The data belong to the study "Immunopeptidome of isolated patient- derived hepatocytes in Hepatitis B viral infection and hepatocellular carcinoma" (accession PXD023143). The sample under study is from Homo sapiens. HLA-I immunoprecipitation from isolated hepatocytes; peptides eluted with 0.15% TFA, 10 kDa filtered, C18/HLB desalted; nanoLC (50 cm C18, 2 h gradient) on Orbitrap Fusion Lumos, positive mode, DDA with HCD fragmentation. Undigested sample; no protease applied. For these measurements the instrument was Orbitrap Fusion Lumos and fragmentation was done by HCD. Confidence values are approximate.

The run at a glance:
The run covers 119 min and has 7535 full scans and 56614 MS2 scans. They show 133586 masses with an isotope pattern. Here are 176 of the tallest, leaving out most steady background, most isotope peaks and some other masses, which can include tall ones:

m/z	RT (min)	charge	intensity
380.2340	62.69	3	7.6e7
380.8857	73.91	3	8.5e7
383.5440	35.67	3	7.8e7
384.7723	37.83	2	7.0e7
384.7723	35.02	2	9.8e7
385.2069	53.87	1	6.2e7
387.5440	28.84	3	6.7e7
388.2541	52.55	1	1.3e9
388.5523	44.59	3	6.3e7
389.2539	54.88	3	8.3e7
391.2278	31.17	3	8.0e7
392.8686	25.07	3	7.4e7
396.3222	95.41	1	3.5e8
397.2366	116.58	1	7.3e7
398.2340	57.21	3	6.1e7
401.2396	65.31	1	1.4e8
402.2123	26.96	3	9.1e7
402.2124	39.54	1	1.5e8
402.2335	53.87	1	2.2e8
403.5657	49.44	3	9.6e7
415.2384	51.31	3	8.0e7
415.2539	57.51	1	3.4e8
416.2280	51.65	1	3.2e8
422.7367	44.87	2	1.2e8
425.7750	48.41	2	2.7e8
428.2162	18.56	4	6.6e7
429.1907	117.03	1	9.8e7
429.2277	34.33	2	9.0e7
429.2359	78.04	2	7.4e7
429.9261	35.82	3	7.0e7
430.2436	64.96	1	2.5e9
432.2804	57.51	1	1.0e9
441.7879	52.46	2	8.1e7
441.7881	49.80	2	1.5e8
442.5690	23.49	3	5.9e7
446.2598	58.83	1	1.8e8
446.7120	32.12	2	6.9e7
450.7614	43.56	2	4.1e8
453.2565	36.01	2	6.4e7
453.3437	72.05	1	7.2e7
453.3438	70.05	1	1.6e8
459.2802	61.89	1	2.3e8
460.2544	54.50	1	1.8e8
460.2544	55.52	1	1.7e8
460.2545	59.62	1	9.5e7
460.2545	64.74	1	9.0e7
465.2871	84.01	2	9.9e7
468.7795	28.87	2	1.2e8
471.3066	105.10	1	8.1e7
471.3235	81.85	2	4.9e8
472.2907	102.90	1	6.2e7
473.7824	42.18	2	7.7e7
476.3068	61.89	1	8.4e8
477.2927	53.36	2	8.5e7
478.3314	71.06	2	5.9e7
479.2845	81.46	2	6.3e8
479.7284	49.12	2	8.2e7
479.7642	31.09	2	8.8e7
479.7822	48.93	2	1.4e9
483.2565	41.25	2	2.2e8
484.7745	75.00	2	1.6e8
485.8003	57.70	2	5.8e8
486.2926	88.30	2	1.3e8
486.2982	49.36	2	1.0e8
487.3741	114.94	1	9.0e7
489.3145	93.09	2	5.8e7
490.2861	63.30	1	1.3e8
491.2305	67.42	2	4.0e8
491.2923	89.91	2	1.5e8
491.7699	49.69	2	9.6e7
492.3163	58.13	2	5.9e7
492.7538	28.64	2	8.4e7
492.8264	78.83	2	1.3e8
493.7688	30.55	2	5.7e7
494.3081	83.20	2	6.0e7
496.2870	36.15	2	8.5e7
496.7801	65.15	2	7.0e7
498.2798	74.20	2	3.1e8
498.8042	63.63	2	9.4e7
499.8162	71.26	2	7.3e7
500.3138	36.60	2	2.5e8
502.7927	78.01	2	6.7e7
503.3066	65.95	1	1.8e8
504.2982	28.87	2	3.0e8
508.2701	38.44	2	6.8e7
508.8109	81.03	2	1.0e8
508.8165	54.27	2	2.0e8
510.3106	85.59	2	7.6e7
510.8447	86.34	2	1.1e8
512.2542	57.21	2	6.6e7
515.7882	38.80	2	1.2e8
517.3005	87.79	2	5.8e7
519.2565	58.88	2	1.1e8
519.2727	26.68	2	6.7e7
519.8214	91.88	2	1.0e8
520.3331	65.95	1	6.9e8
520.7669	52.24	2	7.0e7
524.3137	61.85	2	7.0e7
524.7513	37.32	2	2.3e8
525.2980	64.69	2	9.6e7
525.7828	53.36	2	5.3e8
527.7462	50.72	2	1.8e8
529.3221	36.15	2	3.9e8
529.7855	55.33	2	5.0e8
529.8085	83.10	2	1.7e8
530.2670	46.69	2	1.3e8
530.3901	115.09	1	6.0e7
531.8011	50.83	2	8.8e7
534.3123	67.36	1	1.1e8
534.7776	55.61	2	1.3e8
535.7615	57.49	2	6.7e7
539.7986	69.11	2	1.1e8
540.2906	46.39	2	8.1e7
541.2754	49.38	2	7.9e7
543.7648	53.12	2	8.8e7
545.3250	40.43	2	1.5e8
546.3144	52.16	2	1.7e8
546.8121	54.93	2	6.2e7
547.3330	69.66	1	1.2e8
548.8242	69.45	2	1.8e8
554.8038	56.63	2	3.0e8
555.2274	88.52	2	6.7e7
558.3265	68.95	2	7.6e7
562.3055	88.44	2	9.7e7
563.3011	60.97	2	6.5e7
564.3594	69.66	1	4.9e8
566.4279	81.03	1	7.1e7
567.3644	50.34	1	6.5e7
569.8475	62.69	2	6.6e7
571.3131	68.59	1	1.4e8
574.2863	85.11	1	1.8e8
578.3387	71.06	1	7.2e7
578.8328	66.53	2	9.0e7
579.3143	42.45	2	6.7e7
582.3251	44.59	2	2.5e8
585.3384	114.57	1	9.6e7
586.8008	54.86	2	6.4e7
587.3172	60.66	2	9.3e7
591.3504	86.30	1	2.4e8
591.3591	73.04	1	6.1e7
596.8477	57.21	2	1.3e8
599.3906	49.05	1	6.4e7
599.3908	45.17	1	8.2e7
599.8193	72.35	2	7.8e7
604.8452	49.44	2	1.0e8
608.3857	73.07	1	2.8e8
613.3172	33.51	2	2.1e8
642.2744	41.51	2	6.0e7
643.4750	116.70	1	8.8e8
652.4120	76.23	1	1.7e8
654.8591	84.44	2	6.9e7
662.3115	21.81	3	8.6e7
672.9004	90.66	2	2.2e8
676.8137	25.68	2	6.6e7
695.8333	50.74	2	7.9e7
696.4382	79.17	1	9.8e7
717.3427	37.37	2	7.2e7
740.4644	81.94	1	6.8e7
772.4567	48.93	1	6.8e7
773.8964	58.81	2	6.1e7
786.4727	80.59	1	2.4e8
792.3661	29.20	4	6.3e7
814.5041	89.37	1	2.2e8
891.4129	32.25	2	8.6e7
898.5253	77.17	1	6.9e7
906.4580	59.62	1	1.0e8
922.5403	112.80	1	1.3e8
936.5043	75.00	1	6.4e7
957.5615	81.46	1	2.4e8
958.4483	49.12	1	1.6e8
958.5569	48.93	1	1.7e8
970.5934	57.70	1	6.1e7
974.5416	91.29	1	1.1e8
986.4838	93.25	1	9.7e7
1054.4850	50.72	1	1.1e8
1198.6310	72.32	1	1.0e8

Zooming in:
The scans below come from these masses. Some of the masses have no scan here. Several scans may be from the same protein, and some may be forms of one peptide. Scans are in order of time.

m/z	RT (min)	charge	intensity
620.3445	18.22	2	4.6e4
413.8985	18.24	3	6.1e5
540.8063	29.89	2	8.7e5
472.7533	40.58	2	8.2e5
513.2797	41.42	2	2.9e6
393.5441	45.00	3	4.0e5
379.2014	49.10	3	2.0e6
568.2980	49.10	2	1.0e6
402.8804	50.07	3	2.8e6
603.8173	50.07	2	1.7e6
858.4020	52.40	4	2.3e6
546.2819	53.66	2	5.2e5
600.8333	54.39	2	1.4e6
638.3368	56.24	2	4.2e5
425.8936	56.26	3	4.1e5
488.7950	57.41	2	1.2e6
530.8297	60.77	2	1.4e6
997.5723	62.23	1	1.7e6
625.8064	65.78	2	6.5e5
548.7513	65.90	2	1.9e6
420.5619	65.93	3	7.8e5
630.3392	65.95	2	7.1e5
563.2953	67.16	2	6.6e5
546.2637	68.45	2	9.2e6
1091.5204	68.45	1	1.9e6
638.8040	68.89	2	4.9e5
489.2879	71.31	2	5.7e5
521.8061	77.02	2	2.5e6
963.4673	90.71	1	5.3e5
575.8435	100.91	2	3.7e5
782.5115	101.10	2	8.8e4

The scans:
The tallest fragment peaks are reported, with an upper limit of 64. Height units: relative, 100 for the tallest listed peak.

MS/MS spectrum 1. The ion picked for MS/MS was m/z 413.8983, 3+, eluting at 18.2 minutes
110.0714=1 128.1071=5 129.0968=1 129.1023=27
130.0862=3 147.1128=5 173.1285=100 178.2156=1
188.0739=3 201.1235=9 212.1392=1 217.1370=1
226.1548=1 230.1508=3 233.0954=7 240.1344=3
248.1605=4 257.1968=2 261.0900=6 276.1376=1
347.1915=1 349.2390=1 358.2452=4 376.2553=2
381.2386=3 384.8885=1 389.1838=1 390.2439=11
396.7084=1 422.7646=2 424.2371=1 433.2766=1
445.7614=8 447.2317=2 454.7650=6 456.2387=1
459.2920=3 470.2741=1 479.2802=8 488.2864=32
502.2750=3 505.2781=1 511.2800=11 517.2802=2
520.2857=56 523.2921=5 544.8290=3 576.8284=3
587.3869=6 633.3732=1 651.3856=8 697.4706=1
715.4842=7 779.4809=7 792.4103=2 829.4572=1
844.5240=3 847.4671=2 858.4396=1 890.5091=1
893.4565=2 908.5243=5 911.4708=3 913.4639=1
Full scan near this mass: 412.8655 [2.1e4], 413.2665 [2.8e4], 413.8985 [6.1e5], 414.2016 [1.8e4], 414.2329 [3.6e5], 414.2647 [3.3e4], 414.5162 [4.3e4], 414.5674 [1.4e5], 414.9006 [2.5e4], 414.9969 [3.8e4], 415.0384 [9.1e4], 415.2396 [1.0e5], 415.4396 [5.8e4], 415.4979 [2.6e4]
Putative IDs: {"SIMEKKM(+15.99)KTK": 0.99}
Explained peaks:
y1-H2O	129.10
y1-NH3	130.09
y1	147.11
a2	173.13
b2	201.12
y2-H2O	230.15
internal ME-CO	233.10
y2	248.16
internal KK	257.20
internal ME	261.09
internal KM(+15.99)	276.14
y8 3+	347.19
y3-H2O	358.25
y3	376.26
y6-H2O 2+	381.24
y9 3+	384.89
internal MEK	389.18
y6 2+	390.24
y7-CH4SO 2+	422.76
y7-H2O 2+	445.76
y7 2+	454.77
y4-CH4SO	459.29
y8-CH4SO 2+	488.29
y4-H2O	505.28
y8-H2O 2+	511.28
internal MEKK	517.28
y8 2+	520.29
y4	523.29
y9-CH4SO 2+	544.83
y9 2+	576.83
y5-CH4SO	587.39
y5-H2O	633.37
y5	651.39
y6-CH4SO	715.48
y6	779.48
y7-CH4SO	844.52
y7-H2O	890.51
y7	908.52

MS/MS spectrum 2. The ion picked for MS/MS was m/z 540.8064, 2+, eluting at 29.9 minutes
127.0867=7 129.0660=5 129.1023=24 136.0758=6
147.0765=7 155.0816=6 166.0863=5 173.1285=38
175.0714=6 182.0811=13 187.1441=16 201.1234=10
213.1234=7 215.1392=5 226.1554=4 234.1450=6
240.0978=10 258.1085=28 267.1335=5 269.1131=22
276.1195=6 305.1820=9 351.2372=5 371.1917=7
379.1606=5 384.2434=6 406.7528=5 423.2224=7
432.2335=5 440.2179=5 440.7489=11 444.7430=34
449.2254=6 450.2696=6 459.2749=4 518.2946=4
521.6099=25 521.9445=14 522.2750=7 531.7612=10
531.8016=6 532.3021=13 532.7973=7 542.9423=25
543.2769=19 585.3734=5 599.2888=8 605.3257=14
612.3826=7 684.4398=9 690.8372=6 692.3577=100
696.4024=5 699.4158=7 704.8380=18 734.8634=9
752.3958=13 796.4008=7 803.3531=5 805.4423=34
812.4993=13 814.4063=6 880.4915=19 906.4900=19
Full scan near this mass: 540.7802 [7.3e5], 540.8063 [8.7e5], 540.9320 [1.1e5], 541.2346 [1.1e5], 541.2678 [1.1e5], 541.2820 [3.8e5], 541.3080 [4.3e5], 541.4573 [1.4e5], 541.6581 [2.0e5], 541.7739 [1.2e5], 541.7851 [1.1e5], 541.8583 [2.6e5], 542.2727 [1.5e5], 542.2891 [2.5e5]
Putative IDs: {"SLKKQVQSY": 0.99}
Explained peaks:
imm. Y	136.08
a2	173.13
y1	182.08
b2	201.12
y2	269.11
y3-H2O	379.16
b7 2+	406.75
y7-NH3 2+	432.23
y7 2+	440.75
b8 2+	450.27
precursor-H2O 2+	531.80
b5	585.37
b6	684.44
y6	752.40
b7	812.50
y7	880.49
Probable co-eluting peptide: SSTISSNVASK/2 at m/z 540.78, with b2 175.07, y2 234.15, b3 276.12, y3 305.18, y5 518.29, y6 605.33, y7 692.36, y8 805.44, y9 906.49

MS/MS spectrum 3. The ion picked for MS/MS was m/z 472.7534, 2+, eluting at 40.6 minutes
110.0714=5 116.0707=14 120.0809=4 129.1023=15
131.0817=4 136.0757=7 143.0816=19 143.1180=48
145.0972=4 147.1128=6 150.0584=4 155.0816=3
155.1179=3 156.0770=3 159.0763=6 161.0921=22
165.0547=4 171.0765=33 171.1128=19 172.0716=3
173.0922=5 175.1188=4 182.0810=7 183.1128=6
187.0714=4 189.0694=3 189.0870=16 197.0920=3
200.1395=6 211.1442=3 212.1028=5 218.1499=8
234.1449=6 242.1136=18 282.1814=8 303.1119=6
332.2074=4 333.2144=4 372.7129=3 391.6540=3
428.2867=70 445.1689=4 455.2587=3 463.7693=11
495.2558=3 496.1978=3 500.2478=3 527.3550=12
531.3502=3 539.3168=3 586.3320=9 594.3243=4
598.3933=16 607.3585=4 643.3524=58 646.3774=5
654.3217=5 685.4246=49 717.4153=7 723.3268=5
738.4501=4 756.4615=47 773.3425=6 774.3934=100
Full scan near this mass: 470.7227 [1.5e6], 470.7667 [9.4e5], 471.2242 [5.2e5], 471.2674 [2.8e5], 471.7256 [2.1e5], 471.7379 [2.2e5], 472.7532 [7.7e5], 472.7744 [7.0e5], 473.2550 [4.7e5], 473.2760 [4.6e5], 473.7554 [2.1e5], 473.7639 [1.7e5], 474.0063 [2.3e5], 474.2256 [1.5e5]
Putative IDs: {"AVMGNPVTR": 0.99}
Explained peaks:
a2	143.12
b2	171.11
y1	175.12
internal MGN	303.11
y4-NH3	455.26
y5	586.33
y6	643.35
y7	774.39
Probable co-eluting peptide: STASAVPLAK/2 at m/z 472.77, with y1 147.11, b2 189.09, y2 218.15, y4 428.29, y5 527.36, y6 598.39, y7 685.42, y8 756.46

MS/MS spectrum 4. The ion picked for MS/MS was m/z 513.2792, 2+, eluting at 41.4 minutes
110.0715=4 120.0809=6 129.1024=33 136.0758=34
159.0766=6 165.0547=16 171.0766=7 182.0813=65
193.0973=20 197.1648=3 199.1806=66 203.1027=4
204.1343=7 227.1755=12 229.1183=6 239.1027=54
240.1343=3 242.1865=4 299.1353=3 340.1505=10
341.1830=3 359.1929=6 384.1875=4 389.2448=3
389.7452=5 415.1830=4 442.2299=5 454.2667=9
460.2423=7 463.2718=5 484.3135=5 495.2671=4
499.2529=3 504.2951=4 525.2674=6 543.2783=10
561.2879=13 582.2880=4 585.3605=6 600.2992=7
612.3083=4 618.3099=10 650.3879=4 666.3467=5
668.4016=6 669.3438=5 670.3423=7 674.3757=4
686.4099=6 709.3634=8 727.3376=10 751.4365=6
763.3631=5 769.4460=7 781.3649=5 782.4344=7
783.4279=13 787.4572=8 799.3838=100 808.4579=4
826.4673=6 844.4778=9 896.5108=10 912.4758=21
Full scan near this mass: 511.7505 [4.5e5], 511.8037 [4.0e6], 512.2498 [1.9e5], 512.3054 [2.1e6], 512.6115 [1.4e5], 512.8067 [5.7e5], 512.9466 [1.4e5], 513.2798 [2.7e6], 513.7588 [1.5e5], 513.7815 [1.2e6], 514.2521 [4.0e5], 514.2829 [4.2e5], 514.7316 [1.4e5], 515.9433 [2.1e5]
Putative IDs: {"LIKETTTGY": 0.99}
Explained peaks:
imm. Y	136.08
internal TG	159.08
y1	182.08
a2	199.18
internal TT	203.10
b2	227.18
y2	239.10
internal IK	242.19
y3	340.15
internal KET-H2O	341.18
internal KET	359.19
internal KETT	460.24
b4	484.31
b5	585.36
b6-H2O	668.40
b6	686.41
b7-H2O	769.45
b7	787.46
y7	799.38
b8-H2O	826.47
b8	844.48
y8	912.48

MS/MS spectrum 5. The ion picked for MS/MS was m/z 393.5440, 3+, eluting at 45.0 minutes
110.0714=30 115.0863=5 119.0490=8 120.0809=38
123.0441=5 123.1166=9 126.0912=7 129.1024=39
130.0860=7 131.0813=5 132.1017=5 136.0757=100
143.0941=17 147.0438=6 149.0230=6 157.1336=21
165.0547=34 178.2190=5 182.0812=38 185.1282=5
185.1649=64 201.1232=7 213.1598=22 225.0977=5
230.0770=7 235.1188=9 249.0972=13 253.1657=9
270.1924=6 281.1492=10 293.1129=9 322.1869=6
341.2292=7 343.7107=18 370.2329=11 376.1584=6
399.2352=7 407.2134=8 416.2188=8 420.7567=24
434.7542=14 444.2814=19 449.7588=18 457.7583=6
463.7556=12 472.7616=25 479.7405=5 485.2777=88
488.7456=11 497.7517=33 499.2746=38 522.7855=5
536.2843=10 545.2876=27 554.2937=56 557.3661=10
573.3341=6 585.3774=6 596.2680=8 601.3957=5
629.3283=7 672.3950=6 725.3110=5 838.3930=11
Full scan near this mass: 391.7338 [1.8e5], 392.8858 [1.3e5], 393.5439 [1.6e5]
Putative IDs: {"ALRLEREEY": 0.99}
Explained peaks:
imm. Y	136.08
a2	157.13
y1	182.08
b2	185.13
y2-H2O	293.11
b3	341.23
b6 2+	370.23
internal RLE	399.24
b7 2+	434.75
y7-H2O 2+	488.75
y7 2+	497.75
b8 2+	499.27
y8-H2O 2+	545.29
y8 2+	554.29
y4	596.27
y5	725.31
y6	838.39

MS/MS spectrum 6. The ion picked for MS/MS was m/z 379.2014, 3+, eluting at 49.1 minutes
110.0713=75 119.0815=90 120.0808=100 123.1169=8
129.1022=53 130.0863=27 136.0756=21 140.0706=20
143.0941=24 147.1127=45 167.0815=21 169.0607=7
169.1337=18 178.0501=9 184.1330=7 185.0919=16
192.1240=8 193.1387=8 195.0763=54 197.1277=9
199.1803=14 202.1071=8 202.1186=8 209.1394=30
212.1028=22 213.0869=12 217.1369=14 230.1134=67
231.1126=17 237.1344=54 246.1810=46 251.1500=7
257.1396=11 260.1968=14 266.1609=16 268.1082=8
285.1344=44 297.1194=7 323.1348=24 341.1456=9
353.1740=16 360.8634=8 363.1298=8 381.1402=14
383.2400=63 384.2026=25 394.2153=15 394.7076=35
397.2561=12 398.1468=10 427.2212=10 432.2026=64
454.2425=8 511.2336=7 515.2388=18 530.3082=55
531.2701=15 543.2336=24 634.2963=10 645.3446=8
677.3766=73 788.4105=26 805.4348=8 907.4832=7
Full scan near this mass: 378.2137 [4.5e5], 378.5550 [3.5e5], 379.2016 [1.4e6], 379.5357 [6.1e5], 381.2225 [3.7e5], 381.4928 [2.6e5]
Putative IDs: {"TQTQFFHVK": 0.99}
Explained peaks:
imm. H	110.07
imm. F	120.08
y1-H2O	129.10
y1-NH3	130.09
y1	147.11
y3 2+	192.12
a2	202.12
internal HV-CO	209.14
b2-H2O	212.10
b2-NH3	213.09
b2	230.11
internal HV	237.13
y2	246.18
internal FH-CO	257.14
internal FH	285.13
y3	383.24
internal FHV	384.20
y6-NH3 2+	394.71
internal FFH	432.20
y4	530.31
internal FFHV	531.27
y5	677.38
y6-NH3	788.41
y6	805.43

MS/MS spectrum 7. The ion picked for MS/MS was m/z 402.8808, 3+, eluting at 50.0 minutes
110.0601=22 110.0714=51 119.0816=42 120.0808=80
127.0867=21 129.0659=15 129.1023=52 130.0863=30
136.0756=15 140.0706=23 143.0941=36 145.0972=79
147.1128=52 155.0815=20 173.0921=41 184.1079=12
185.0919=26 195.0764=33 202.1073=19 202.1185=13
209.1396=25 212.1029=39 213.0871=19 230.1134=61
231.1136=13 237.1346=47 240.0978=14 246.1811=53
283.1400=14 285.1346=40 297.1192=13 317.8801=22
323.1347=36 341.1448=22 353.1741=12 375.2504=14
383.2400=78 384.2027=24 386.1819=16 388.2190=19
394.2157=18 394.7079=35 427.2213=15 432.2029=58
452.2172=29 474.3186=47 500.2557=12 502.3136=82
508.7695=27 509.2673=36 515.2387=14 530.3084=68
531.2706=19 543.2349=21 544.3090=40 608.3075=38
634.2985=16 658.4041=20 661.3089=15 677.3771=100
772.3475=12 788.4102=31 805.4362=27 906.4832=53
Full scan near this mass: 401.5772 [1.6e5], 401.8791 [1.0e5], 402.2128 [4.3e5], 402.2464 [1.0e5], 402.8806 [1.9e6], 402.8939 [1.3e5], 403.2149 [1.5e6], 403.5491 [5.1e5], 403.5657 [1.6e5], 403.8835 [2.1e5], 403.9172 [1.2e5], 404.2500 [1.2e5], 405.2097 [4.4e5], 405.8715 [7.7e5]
Compared with scan 6, this peptide measures about 71.04 Da heavier. Shared peaks include that scan's y1, y2, y3, y4, y5 and y6.
Putative IDs: {"ATQTQFFHVK": 0.99}
Explained peaks:
imm. H	110.07
imm. F	120.08
y1-H2O	129.10
y1-NH3	130.09
a2	145.10
y1	147.11
b2-H2O	155.08
b2	173.09
internal TQ-CO	202.12
internal HV-CO	209.14
internal TQ-H2O	212.10
internal TQ	230.11
internal HV	237.13
y2	246.18
b3-H2O	283.14
internal FH	285.13
y3	383.24
internal FHV	384.20
y6-NH3 2+	394.71
internal FFH	432.20
y8-H2O 2+	508.77
y4	530.31
internal FFHV	531.27
y5	677.38
y6-NH3	788.41
y6	805.44
y7	906.48
Probable co-eluting peptide: RVFVVGVGM(+15.99)TK/3 at m/z 403.57, with y4 452.22, b4 502.31, y6 608.31, b6 658.40

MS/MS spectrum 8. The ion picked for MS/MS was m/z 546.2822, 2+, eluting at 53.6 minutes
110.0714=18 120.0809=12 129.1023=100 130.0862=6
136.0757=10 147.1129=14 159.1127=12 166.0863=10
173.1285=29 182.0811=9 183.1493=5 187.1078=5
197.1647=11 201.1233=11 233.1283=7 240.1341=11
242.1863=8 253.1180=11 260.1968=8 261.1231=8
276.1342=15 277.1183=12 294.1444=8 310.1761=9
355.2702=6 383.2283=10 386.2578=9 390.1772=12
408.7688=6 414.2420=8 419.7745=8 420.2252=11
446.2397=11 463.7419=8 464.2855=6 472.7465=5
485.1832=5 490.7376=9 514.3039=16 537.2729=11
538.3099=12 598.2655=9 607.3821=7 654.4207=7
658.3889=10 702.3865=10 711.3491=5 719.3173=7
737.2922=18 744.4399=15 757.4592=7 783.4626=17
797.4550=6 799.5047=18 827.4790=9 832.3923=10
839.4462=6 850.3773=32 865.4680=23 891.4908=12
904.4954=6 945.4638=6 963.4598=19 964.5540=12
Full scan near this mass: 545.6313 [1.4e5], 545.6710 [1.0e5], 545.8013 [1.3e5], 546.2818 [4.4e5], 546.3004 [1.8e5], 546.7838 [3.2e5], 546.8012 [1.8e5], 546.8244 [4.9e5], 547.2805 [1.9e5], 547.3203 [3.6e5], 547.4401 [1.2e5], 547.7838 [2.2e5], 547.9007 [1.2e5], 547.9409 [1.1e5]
Putative IDs: {"KLISEMHSF": 0.99}
Explained peaks:
imm. H	110.07
imm. F	120.08
y1	166.09
b2	242.19
y2	253.12
b3	355.27
y3	390.18
b7 2+	420.23
b8 2+	463.74
internal SEMH	485.18
precursor-H2O 2+	537.27
b6	702.39
y6	737.29
b7	839.45
y7	850.38
y8	963.46

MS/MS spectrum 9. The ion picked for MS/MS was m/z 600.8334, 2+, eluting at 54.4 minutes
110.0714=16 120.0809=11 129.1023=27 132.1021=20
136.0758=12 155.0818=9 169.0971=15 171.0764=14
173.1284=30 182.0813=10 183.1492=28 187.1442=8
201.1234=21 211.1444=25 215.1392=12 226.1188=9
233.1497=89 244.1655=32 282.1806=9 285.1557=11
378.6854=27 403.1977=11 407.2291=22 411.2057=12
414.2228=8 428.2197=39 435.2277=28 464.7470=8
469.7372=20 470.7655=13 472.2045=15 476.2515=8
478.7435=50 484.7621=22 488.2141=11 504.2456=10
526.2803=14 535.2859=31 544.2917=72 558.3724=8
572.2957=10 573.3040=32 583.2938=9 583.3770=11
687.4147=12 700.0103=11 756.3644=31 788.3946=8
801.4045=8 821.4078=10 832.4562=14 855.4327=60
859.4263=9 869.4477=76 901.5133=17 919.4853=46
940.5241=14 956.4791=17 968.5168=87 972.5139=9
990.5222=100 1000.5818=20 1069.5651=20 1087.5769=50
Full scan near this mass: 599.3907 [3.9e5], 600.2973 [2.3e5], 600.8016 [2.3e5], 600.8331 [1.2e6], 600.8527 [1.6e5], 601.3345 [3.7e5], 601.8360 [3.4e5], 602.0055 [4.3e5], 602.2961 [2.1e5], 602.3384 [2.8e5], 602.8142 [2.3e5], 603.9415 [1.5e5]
Putative IDs: {"LPASGRSAEVTL": 0.98}
Explained peaks:
y1	132.10
internal PA	169.10
internal VT-CO	173.13
a2	183.15
internal VT	201.12
b2	211.14
y2-H2O	215.14
y2	233.15
b3	282.18
b9 2+	435.23
b10-NH3 2+	476.25
b10 2+	484.76
b11-H2O 2+	526.28
b11 2+	535.29
y11 2+	544.29
y8	832.46
b9	869.45
y9	919.49
a10	940.52
b10	968.52
y10-H2O	972.51
y10	990.52
b11	1069.57
y11	1087.58

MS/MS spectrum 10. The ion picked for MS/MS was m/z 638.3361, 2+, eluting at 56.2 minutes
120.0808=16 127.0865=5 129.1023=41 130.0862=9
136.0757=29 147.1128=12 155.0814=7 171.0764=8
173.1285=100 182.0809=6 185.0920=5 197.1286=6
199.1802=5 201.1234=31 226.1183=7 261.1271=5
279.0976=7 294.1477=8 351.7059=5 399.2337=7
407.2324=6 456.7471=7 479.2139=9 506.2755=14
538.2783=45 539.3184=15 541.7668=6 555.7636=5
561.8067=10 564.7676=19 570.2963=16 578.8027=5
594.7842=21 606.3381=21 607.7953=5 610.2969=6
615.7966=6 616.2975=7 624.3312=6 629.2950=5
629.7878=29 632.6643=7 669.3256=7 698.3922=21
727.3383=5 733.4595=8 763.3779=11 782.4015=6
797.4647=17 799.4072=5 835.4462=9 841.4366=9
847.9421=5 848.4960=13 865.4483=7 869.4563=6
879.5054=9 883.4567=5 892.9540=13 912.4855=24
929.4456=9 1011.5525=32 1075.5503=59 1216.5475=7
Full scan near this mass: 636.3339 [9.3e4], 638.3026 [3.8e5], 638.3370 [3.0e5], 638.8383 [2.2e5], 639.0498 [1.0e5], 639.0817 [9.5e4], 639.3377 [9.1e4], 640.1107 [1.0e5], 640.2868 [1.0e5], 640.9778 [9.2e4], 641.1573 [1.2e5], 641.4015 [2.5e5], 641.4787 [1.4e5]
Putative IDs: {"SIYDVKYLM(+15.99)K": 0.99}
Explained peaks:
y1-H2O	129.10
y1-NH3	130.09
imm. Y	136.08
y1	147.11
a2	173.13
b2	201.12
internal LM(+15.99)	261.13
internal YD	279.10
y2	294.15
y6 2+	399.23
y3	407.23
y7 2+	456.75
b4	479.21
y8-CH4SO 2+	506.28
y8 2+	538.28
y4	570.30
precursor-CH4SO 2+	606.34
y5	698.39
y6-CH4SO	733.46
y6	797.46
y7	912.49
y8-CH4SO	1011.55
y8	1075.55

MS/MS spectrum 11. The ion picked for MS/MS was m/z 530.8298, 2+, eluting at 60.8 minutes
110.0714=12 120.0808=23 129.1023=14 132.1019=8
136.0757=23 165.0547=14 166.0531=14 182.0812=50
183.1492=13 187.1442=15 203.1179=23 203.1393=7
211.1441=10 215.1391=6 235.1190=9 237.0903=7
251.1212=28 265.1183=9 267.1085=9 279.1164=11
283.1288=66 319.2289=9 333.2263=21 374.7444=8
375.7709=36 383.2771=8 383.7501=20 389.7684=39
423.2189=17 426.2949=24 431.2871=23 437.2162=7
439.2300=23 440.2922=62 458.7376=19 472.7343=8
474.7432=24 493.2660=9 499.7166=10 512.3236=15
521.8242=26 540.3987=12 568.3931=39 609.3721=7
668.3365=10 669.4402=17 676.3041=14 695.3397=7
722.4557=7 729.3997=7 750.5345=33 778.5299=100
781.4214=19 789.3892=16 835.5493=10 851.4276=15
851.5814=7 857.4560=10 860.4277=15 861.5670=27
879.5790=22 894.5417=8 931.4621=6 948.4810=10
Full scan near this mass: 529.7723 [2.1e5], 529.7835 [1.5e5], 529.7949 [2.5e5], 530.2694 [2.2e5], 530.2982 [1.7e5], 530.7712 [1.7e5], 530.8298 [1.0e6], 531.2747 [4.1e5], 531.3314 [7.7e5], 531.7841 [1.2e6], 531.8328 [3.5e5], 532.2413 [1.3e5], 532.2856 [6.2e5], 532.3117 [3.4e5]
Putative IDs: {"KLRGLPLTY": 0.99}
Explained peaks:
imm. Y	136.08
y1	182.08
internal LP-CO	183.15
internal LT-CO	187.14
internal LP	211.14
internal LT	215.14
y2-H2O	265.12
y2	283.13
b6 2+	333.23
b7 2+	389.77
b8-H2O 2+	431.29
b8 2+	440.29
y4	493.27
precursor-H2O 2+	521.82
a5	540.40
b5	568.39
a7	750.53
b7	778.53
a8	851.58
b8-H2O	861.57
b8	879.58

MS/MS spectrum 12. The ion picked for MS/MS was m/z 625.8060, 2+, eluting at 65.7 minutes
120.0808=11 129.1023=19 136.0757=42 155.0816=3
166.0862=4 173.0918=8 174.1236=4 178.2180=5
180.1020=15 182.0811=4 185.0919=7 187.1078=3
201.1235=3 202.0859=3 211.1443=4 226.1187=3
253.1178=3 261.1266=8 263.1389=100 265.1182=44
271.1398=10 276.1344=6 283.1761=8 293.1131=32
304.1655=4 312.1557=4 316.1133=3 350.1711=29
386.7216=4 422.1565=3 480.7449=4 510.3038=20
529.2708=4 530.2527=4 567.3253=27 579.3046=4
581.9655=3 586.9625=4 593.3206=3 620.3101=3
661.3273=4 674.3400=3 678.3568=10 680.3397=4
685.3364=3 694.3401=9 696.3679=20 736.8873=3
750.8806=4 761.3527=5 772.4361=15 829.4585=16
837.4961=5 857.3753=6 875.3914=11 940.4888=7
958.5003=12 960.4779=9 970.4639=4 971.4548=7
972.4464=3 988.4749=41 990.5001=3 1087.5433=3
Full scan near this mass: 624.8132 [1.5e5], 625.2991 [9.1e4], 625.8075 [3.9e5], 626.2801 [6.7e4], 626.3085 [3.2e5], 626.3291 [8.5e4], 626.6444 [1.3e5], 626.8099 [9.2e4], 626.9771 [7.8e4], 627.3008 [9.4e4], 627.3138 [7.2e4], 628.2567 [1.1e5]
Putative IDs: {"YEEGPGKNLPF": 0.99}
Explained peaks:
imm. F	120.08
imm. Y	136.08
internal GP	155.08
y1	166.09
internal LP	211.14
y2	263.14
a2	265.12
internal PGK	283.18
b2	293.11
internal EEG	316.11
y7 2+	386.72
b3	422.16
internal PGKNL	510.30
b7	761.35
y7	772.44
y8	829.46
b8-H2O	857.38
b8	875.39
y9-H2O	940.49
y9	958.50
a9	960.48
b9-H2O	970.46
b9-NH3	971.45
b9	988.47
y10	1087.54

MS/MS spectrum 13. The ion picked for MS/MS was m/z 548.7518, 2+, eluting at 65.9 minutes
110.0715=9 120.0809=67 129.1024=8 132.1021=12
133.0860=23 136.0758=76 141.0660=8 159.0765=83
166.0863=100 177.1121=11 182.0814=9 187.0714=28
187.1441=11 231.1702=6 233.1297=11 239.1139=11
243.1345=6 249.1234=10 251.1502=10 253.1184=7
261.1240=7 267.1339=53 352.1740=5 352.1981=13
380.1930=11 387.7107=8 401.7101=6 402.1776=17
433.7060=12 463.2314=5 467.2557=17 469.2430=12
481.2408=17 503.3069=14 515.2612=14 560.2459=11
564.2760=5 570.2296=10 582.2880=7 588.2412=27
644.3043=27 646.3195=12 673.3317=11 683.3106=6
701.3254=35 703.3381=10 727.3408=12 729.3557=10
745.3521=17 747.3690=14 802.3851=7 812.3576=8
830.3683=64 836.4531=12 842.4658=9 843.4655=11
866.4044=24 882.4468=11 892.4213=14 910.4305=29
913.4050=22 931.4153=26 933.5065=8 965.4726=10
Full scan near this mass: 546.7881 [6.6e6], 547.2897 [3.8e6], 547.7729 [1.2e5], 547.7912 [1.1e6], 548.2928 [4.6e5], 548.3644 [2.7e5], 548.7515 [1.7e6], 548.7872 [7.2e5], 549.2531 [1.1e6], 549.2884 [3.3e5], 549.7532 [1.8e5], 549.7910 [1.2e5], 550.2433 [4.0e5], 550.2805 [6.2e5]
Putative IDs: {"DAYTHLETF": 0.99}
Explained peaks:
imm. H	110.07
imm. F	120.08
imm. Y	136.08
a2	159.08
y1	166.09
b2	187.07
internal TH	239.11
internal LE	243.13
y2-H2O	249.12
internal HL	251.15
y2	267.13
internal THL	352.20
internal HLE	380.19
internal YTH	402.18
internal THLE	481.24
internal YTHL	515.26
a5	560.25
b5-H2O	570.23
b5	588.24
y5	646.32
a6	673.33
b6-H2O	683.31
b6	701.33
y6-H2O	729.36
y6	747.37
b7-H2O	812.36
b7	830.37
y7-H2O	892.42
y7	910.43
b8-H2O	913.41
b8	931.42

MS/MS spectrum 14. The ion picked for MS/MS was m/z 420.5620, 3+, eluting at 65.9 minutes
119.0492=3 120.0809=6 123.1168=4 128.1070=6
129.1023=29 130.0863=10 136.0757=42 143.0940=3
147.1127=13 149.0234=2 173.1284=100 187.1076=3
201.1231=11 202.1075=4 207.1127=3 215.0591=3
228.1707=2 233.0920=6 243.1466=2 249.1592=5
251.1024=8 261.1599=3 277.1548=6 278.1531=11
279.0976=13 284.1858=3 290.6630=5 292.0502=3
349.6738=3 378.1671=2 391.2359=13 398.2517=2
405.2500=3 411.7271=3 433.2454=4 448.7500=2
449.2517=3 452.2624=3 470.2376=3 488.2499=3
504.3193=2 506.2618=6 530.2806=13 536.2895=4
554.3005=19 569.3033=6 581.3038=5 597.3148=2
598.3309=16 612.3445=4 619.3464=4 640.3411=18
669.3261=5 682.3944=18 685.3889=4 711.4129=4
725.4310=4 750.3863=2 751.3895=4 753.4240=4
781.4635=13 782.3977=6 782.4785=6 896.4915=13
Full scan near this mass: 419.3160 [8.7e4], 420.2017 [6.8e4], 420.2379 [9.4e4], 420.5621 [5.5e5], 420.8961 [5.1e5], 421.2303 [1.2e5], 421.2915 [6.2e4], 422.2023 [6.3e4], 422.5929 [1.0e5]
Against scan 10, this peptide measures about 15.99 Da lighter. The peaks in common include that scan's b2 and y1. Moved by the same mass: scan 10's y2 to 278.15, y3 to 391.24, y4 to 554.30, y5 to 682.39, y6 to 781.46.
Putative IDs: {"SIYDVKYLMK": 0.99}
Explained peaks:
y1-H2O	129.10
y1-NH3	130.09
imm. Y	136.08
y1	147.11
a2	173.13
b2	201.12
internal VK	228.17
internal IY-CO	249.16
internal YD-CO	251.10
internal IY	277.15
y2	278.15
internal YD	279.10
internal YDV	378.17
y3	391.24
internal KYL	405.25
y7 2+	448.75
internal VKYL	504.32
internal YDVK	506.26
y8 2+	530.28
y4-H2O	536.29
y4	554.30
y5	682.39
y6	781.46
y7	896.49

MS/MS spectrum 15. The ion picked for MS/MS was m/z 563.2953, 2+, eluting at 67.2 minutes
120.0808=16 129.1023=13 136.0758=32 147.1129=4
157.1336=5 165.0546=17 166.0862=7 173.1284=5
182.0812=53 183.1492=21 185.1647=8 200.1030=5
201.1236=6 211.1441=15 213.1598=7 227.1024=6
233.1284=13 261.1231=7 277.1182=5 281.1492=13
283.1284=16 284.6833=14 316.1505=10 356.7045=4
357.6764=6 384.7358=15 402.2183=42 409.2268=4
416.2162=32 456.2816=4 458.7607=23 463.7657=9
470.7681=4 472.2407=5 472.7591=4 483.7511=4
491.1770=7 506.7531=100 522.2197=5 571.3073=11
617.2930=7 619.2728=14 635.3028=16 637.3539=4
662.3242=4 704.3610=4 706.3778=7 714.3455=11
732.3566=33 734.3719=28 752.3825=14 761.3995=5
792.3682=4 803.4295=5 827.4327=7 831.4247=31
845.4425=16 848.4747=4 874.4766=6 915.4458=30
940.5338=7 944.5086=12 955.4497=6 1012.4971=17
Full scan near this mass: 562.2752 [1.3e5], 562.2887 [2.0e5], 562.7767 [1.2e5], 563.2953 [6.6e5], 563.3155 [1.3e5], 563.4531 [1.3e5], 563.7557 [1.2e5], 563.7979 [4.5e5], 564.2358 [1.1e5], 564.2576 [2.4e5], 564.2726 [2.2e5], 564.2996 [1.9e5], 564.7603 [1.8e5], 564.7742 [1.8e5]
Putative IDs: {"LPYDDKLVY": 0.98}
Explained peaks:
imm. Y	136.08
y1	182.08
a2	183.15
internal LV-CO	185.16
b2	211.14
internal LV	213.16
internal PY-CO	233.13
internal PY	261.12
y2	281.15
b6-H2O 2+	357.68
internal DKLV	456.28
internal DDKL	472.24
b8 2+	472.76
internal PYDD	491.18
y8 2+	506.75
internal YDDK	522.22
internal PYDDK	619.27
y5	637.35
a6	704.36
b6-H2O	714.35
b6	732.36
y6-H2O	734.37
y6	752.38
b7-H2O	827.43
b7	845.44
y7	915.45
b8	944.51
y8	1012.50

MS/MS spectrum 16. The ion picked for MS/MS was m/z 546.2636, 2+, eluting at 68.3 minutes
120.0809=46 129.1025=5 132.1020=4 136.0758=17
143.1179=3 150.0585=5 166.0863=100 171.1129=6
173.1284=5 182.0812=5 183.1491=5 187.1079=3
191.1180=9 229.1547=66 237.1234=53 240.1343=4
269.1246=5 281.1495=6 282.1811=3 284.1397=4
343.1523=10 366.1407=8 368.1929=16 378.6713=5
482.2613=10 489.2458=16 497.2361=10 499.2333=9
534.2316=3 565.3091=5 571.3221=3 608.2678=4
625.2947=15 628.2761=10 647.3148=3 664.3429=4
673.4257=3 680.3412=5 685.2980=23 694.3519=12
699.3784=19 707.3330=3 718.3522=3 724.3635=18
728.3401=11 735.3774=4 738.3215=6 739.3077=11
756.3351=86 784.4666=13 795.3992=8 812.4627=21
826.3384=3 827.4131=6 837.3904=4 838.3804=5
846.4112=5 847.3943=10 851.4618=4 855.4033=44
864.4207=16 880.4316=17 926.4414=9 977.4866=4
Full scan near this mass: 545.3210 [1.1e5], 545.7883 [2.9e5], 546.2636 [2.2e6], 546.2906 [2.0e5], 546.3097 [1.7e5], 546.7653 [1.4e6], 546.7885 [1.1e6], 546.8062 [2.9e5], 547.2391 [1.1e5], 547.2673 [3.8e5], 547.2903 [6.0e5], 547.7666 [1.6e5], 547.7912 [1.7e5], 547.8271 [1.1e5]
Putative IDs: {"MPAAQEGAVAF": 0.98}
Explained peaks:
imm. F	120.08
internal AV-CO	143.12
y1	166.09
internal AV	171.11
y2	237.12
internal PAA	240.13
internal PAAQ	368.19
internal PAAQE	497.24
b5	499.23
b6	628.28
b7	685.30
a8	728.34
b8-H2O	738.32
b8-NH3	739.31
b8	756.34
a9	827.41
b9-H2O	837.39
b9-NH3	838.38
b9	855.40
b10	926.44

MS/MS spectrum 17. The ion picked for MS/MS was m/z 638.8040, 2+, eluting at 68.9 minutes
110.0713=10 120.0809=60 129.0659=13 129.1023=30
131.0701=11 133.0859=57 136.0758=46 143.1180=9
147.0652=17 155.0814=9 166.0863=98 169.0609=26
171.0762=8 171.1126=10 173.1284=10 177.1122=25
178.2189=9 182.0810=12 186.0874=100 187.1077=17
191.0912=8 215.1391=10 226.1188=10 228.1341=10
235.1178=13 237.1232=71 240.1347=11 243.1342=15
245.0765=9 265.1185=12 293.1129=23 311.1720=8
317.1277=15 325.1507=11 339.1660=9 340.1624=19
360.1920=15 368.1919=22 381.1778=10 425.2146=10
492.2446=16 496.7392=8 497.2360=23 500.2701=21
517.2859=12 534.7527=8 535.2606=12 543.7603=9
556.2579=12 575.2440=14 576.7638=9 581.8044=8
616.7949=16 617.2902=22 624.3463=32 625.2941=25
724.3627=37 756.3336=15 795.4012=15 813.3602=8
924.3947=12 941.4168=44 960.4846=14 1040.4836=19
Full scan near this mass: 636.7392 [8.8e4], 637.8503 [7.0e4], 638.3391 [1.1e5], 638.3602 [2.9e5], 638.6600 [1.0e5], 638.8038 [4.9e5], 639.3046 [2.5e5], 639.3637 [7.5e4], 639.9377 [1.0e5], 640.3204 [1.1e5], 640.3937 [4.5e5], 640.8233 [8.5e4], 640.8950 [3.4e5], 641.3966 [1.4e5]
Against scan 16, the neutral mass is about 185.08 Da heavier. Shared peaks include that scan's y1 and y2. Moved by the same mass: that scan's b6 to 813.36 (b8 here), b8 to 941.42 (b10 here), b9 to 1040.48 (b11 here).
Putative IDs: {"GQMPAAQEGAVAF": 0.99}
Explained peaks:
imm. F	120.08
y1	166.09
b2-NH3	169.06
b2	186.09
internal GAV	228.13
y2	237.12
internal PAA	240.13
b3	317.13
internal PAAQ	368.19
internal PAAQE	497.24
b6	556.26
b8	813.36
b10-NH3	924.39
b10	941.42
y10	960.48
b11	1040.48

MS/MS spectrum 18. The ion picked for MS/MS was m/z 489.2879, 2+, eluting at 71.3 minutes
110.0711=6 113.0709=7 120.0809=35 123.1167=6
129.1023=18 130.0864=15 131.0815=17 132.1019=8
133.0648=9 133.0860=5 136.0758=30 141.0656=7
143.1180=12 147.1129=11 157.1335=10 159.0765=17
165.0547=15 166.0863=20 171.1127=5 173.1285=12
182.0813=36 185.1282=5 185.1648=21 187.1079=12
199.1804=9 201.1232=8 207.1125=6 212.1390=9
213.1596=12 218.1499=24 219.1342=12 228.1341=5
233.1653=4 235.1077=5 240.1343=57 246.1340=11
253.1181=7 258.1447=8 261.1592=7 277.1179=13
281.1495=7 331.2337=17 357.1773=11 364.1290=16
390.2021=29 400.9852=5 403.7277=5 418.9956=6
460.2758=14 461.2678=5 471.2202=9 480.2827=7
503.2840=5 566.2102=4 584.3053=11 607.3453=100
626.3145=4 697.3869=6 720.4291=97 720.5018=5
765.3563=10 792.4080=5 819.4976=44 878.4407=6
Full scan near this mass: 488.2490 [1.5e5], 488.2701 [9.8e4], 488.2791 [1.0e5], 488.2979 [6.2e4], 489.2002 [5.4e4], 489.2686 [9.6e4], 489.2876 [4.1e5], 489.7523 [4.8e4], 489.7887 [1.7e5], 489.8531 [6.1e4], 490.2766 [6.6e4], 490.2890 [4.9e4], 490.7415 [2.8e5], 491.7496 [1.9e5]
Putative IDs: {"GTVLFEIAK": 0.99}
Explained peaks:
imm. F	120.08
y1-H2O	129.10
y1-NH3	130.09
a2	131.08
b2-H2O	141.07
y1	147.11
internal IA-CO	157.13
b2	159.08
internal IA	185.13
internal VL-CO	185.16
y2-NH3	201.12
internal VL	213.16
y2	218.15
internal LF-CO	233.17
b3-H2O	240.13
b3	258.14
internal LF	261.16
internal FE	277.12
y3	331.23
internal LFE	390.20
y4	460.28
precursor-H2O 2+	480.28
internal LFEI	503.28
y5	607.35
y6	720.43
y7	819.50

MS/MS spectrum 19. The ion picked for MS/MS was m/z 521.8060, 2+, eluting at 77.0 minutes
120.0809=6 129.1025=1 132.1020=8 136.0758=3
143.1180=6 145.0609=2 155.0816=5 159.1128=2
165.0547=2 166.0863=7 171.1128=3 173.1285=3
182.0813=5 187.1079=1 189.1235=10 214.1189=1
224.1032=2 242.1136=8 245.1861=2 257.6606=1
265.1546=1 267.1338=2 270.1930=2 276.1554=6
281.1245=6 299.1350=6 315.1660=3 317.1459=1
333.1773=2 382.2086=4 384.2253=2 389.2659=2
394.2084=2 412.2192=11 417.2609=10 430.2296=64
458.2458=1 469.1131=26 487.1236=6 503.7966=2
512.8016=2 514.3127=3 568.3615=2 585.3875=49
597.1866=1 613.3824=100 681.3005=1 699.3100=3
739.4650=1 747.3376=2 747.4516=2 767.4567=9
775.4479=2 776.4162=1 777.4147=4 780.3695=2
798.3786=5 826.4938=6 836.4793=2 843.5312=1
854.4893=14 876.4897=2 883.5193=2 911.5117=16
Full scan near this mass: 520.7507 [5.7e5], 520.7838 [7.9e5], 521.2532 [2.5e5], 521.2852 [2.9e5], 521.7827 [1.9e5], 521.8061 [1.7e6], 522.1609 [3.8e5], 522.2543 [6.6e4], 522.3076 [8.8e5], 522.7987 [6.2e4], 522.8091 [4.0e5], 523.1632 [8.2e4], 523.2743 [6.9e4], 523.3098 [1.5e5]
Putative IDs: {"RLFPVPGSGL": 0.99}
Explained peaks:
imm. F	120.08
y1	132.10
internal GS	145.06
internal PG	155.08
y2-H2O	171.11
y2	189.12
internal PGS-H2O	224.10
internal PGS	242.11
b2	270.19
y3	276.16
internal PGSG	299.14
y4-H2O	315.17
y4	333.18
a3	389.27
y5-H2O	412.22
b3	417.26
y5	430.23
precursor-H2O 2+	512.80
b4	514.31
a5	585.39
b5	613.38
a7	739.47
b7	767.46
a8	826.49
b8-H2O	836.48
b8	854.49
a9	883.52
b9	911.51

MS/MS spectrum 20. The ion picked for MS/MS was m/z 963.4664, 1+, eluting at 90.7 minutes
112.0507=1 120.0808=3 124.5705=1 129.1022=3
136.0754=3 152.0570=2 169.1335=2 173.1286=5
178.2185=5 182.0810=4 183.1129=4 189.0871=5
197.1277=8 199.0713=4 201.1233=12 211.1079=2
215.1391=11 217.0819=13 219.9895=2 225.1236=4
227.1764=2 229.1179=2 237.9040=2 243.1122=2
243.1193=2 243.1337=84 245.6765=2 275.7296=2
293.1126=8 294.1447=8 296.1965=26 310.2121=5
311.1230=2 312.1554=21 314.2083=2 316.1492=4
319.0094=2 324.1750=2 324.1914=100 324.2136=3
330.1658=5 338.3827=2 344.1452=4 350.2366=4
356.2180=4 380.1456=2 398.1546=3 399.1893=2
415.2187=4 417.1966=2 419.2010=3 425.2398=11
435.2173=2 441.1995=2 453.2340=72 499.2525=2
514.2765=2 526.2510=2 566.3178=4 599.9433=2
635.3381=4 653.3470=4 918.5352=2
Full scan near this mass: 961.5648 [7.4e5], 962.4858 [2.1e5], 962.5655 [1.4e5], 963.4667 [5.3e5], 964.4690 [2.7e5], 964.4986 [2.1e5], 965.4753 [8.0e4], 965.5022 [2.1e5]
Putative IDs: {"(-17.03)-QVIEISEY": 0.99}
Explained peaks:
imm. Y	136.08
internal IS-CO	173.13
y1	182.08
a2	183.11
internal SE-CO	189.09
internal SE-H2O	199.07
internal IS	201.12
b2	211.11
internal IE-CO	215.14
internal SE	217.08
internal IE-H2O	225.12
internal IE	243.13
y2-H2O	293.11
a3	296.20
y2	311.12
internal EIS-H2O	312.16
b3	324.19
internal EIS	330.17
internal IEI	356.22
y3-H2O	380.15
y3	398.15
a4	425.24
b4	453.23
b5	566.32
b6-H2O	635.34
b6	653.35

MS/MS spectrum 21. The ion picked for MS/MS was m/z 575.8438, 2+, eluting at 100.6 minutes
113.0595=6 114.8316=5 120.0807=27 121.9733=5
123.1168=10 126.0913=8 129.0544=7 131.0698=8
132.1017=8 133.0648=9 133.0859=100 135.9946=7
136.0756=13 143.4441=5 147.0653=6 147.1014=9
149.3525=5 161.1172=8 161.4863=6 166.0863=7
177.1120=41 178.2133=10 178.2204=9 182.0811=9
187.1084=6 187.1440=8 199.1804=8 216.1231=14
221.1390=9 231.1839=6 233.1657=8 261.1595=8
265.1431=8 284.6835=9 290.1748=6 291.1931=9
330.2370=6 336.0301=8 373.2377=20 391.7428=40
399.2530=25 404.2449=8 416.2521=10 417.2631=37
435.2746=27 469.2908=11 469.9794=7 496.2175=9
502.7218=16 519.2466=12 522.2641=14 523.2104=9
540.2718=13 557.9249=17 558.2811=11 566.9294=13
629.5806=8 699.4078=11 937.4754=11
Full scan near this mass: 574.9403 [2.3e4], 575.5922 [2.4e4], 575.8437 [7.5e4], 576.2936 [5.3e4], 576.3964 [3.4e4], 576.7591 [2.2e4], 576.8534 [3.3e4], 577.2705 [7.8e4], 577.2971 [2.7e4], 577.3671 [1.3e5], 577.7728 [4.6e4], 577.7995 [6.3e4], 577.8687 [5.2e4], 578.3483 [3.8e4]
Putative IDs: unidentified

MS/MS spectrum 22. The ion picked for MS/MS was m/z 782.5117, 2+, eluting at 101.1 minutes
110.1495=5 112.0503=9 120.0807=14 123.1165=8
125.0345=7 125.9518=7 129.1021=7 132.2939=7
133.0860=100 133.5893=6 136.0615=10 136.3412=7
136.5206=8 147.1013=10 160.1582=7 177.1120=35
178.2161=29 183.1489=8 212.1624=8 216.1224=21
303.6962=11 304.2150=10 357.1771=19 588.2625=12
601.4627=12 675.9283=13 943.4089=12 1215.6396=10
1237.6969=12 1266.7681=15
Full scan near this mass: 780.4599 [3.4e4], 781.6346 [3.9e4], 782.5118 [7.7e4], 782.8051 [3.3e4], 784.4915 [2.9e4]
Putative IDs: unknown

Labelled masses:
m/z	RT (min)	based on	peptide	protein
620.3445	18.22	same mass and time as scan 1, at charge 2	SIMEKKM(+15.99)KTK	IFIH1
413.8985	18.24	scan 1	SIMEKKM(+15.99)KTK	IFIH1
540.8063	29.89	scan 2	SLKKQVQSY	KLHL6
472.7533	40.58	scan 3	AVMGNPVTR	SCYL2
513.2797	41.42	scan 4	LIKETTTGY	TMPO
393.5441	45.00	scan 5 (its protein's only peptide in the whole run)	ALRLEREEY	ESRRA (rests on one peptide)
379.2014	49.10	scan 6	TQTQFFHVK	IFI16 (or a close relative)
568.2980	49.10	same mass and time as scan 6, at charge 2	TQTQFFHVK	IFI16 (or a close relative)
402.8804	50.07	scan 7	ATQTQFFHVK	IFI16 (or a close relative)
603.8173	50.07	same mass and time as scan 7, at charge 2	ATQTQFFHVK	IFI16 (or a close relative)
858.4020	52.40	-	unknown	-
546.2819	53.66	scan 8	KLISEMHSF	IFI16
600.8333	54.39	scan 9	LPASGRSAEVTL	TAPBP
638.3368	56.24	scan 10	SIYDVKYLM(+15.99)K	CNOT8
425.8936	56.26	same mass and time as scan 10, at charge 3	SIYDVKYLM(+15.99)K	CNOT8
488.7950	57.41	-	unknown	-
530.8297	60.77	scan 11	KLRGLPLTY	AADAC
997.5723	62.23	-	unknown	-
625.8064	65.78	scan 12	YEEGPGKNLPF	COX7C
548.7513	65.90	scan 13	DAYTHLETF	IFIH1
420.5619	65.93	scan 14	SIYDVKYLMK	CNOT8
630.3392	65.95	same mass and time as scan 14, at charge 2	SIYDVKYLMK	CNOT8
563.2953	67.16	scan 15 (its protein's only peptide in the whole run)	LPYDDKLVY	ESRRB (rests on one peptide)
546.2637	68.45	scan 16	MPAAQEGAVAF	TAPBP
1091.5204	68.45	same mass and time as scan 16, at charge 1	MPAAQEGAVAF	TAPBP
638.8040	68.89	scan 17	GQMPAAQEGAVAF	TAPBP
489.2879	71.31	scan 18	GTVLFEIAK	UNC119B
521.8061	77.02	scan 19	RLFPVPGSGL	LAMP2
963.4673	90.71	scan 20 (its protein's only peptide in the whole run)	(-17.03)-QVIEISEY	NOP58 (rests on one peptide)
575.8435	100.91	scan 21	unknown	-
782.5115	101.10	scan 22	unknown	-

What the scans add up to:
- Scans 1 and 13: 2 peptides of Interferon-induced helicase C domain-containing protein 1 (IFIH1, Q9BYX4). These scans cover residues 621-629 and 880-889 of its 1025 residues.
- Scans 6, 7 and 8: 3 peptides of Gamma-interferon-inducible protein 16 (IFI16, Q16666). These scans cover residues 234-243 and 377-385 of its 785 residues. 2 of the peptides could also come from a close relative.
- Scans 9, 16 and 17: 3 peptides of Tapasin (TAPBP, O15533). These scans cover residues 226-238 and 389-400 of its 448 residues.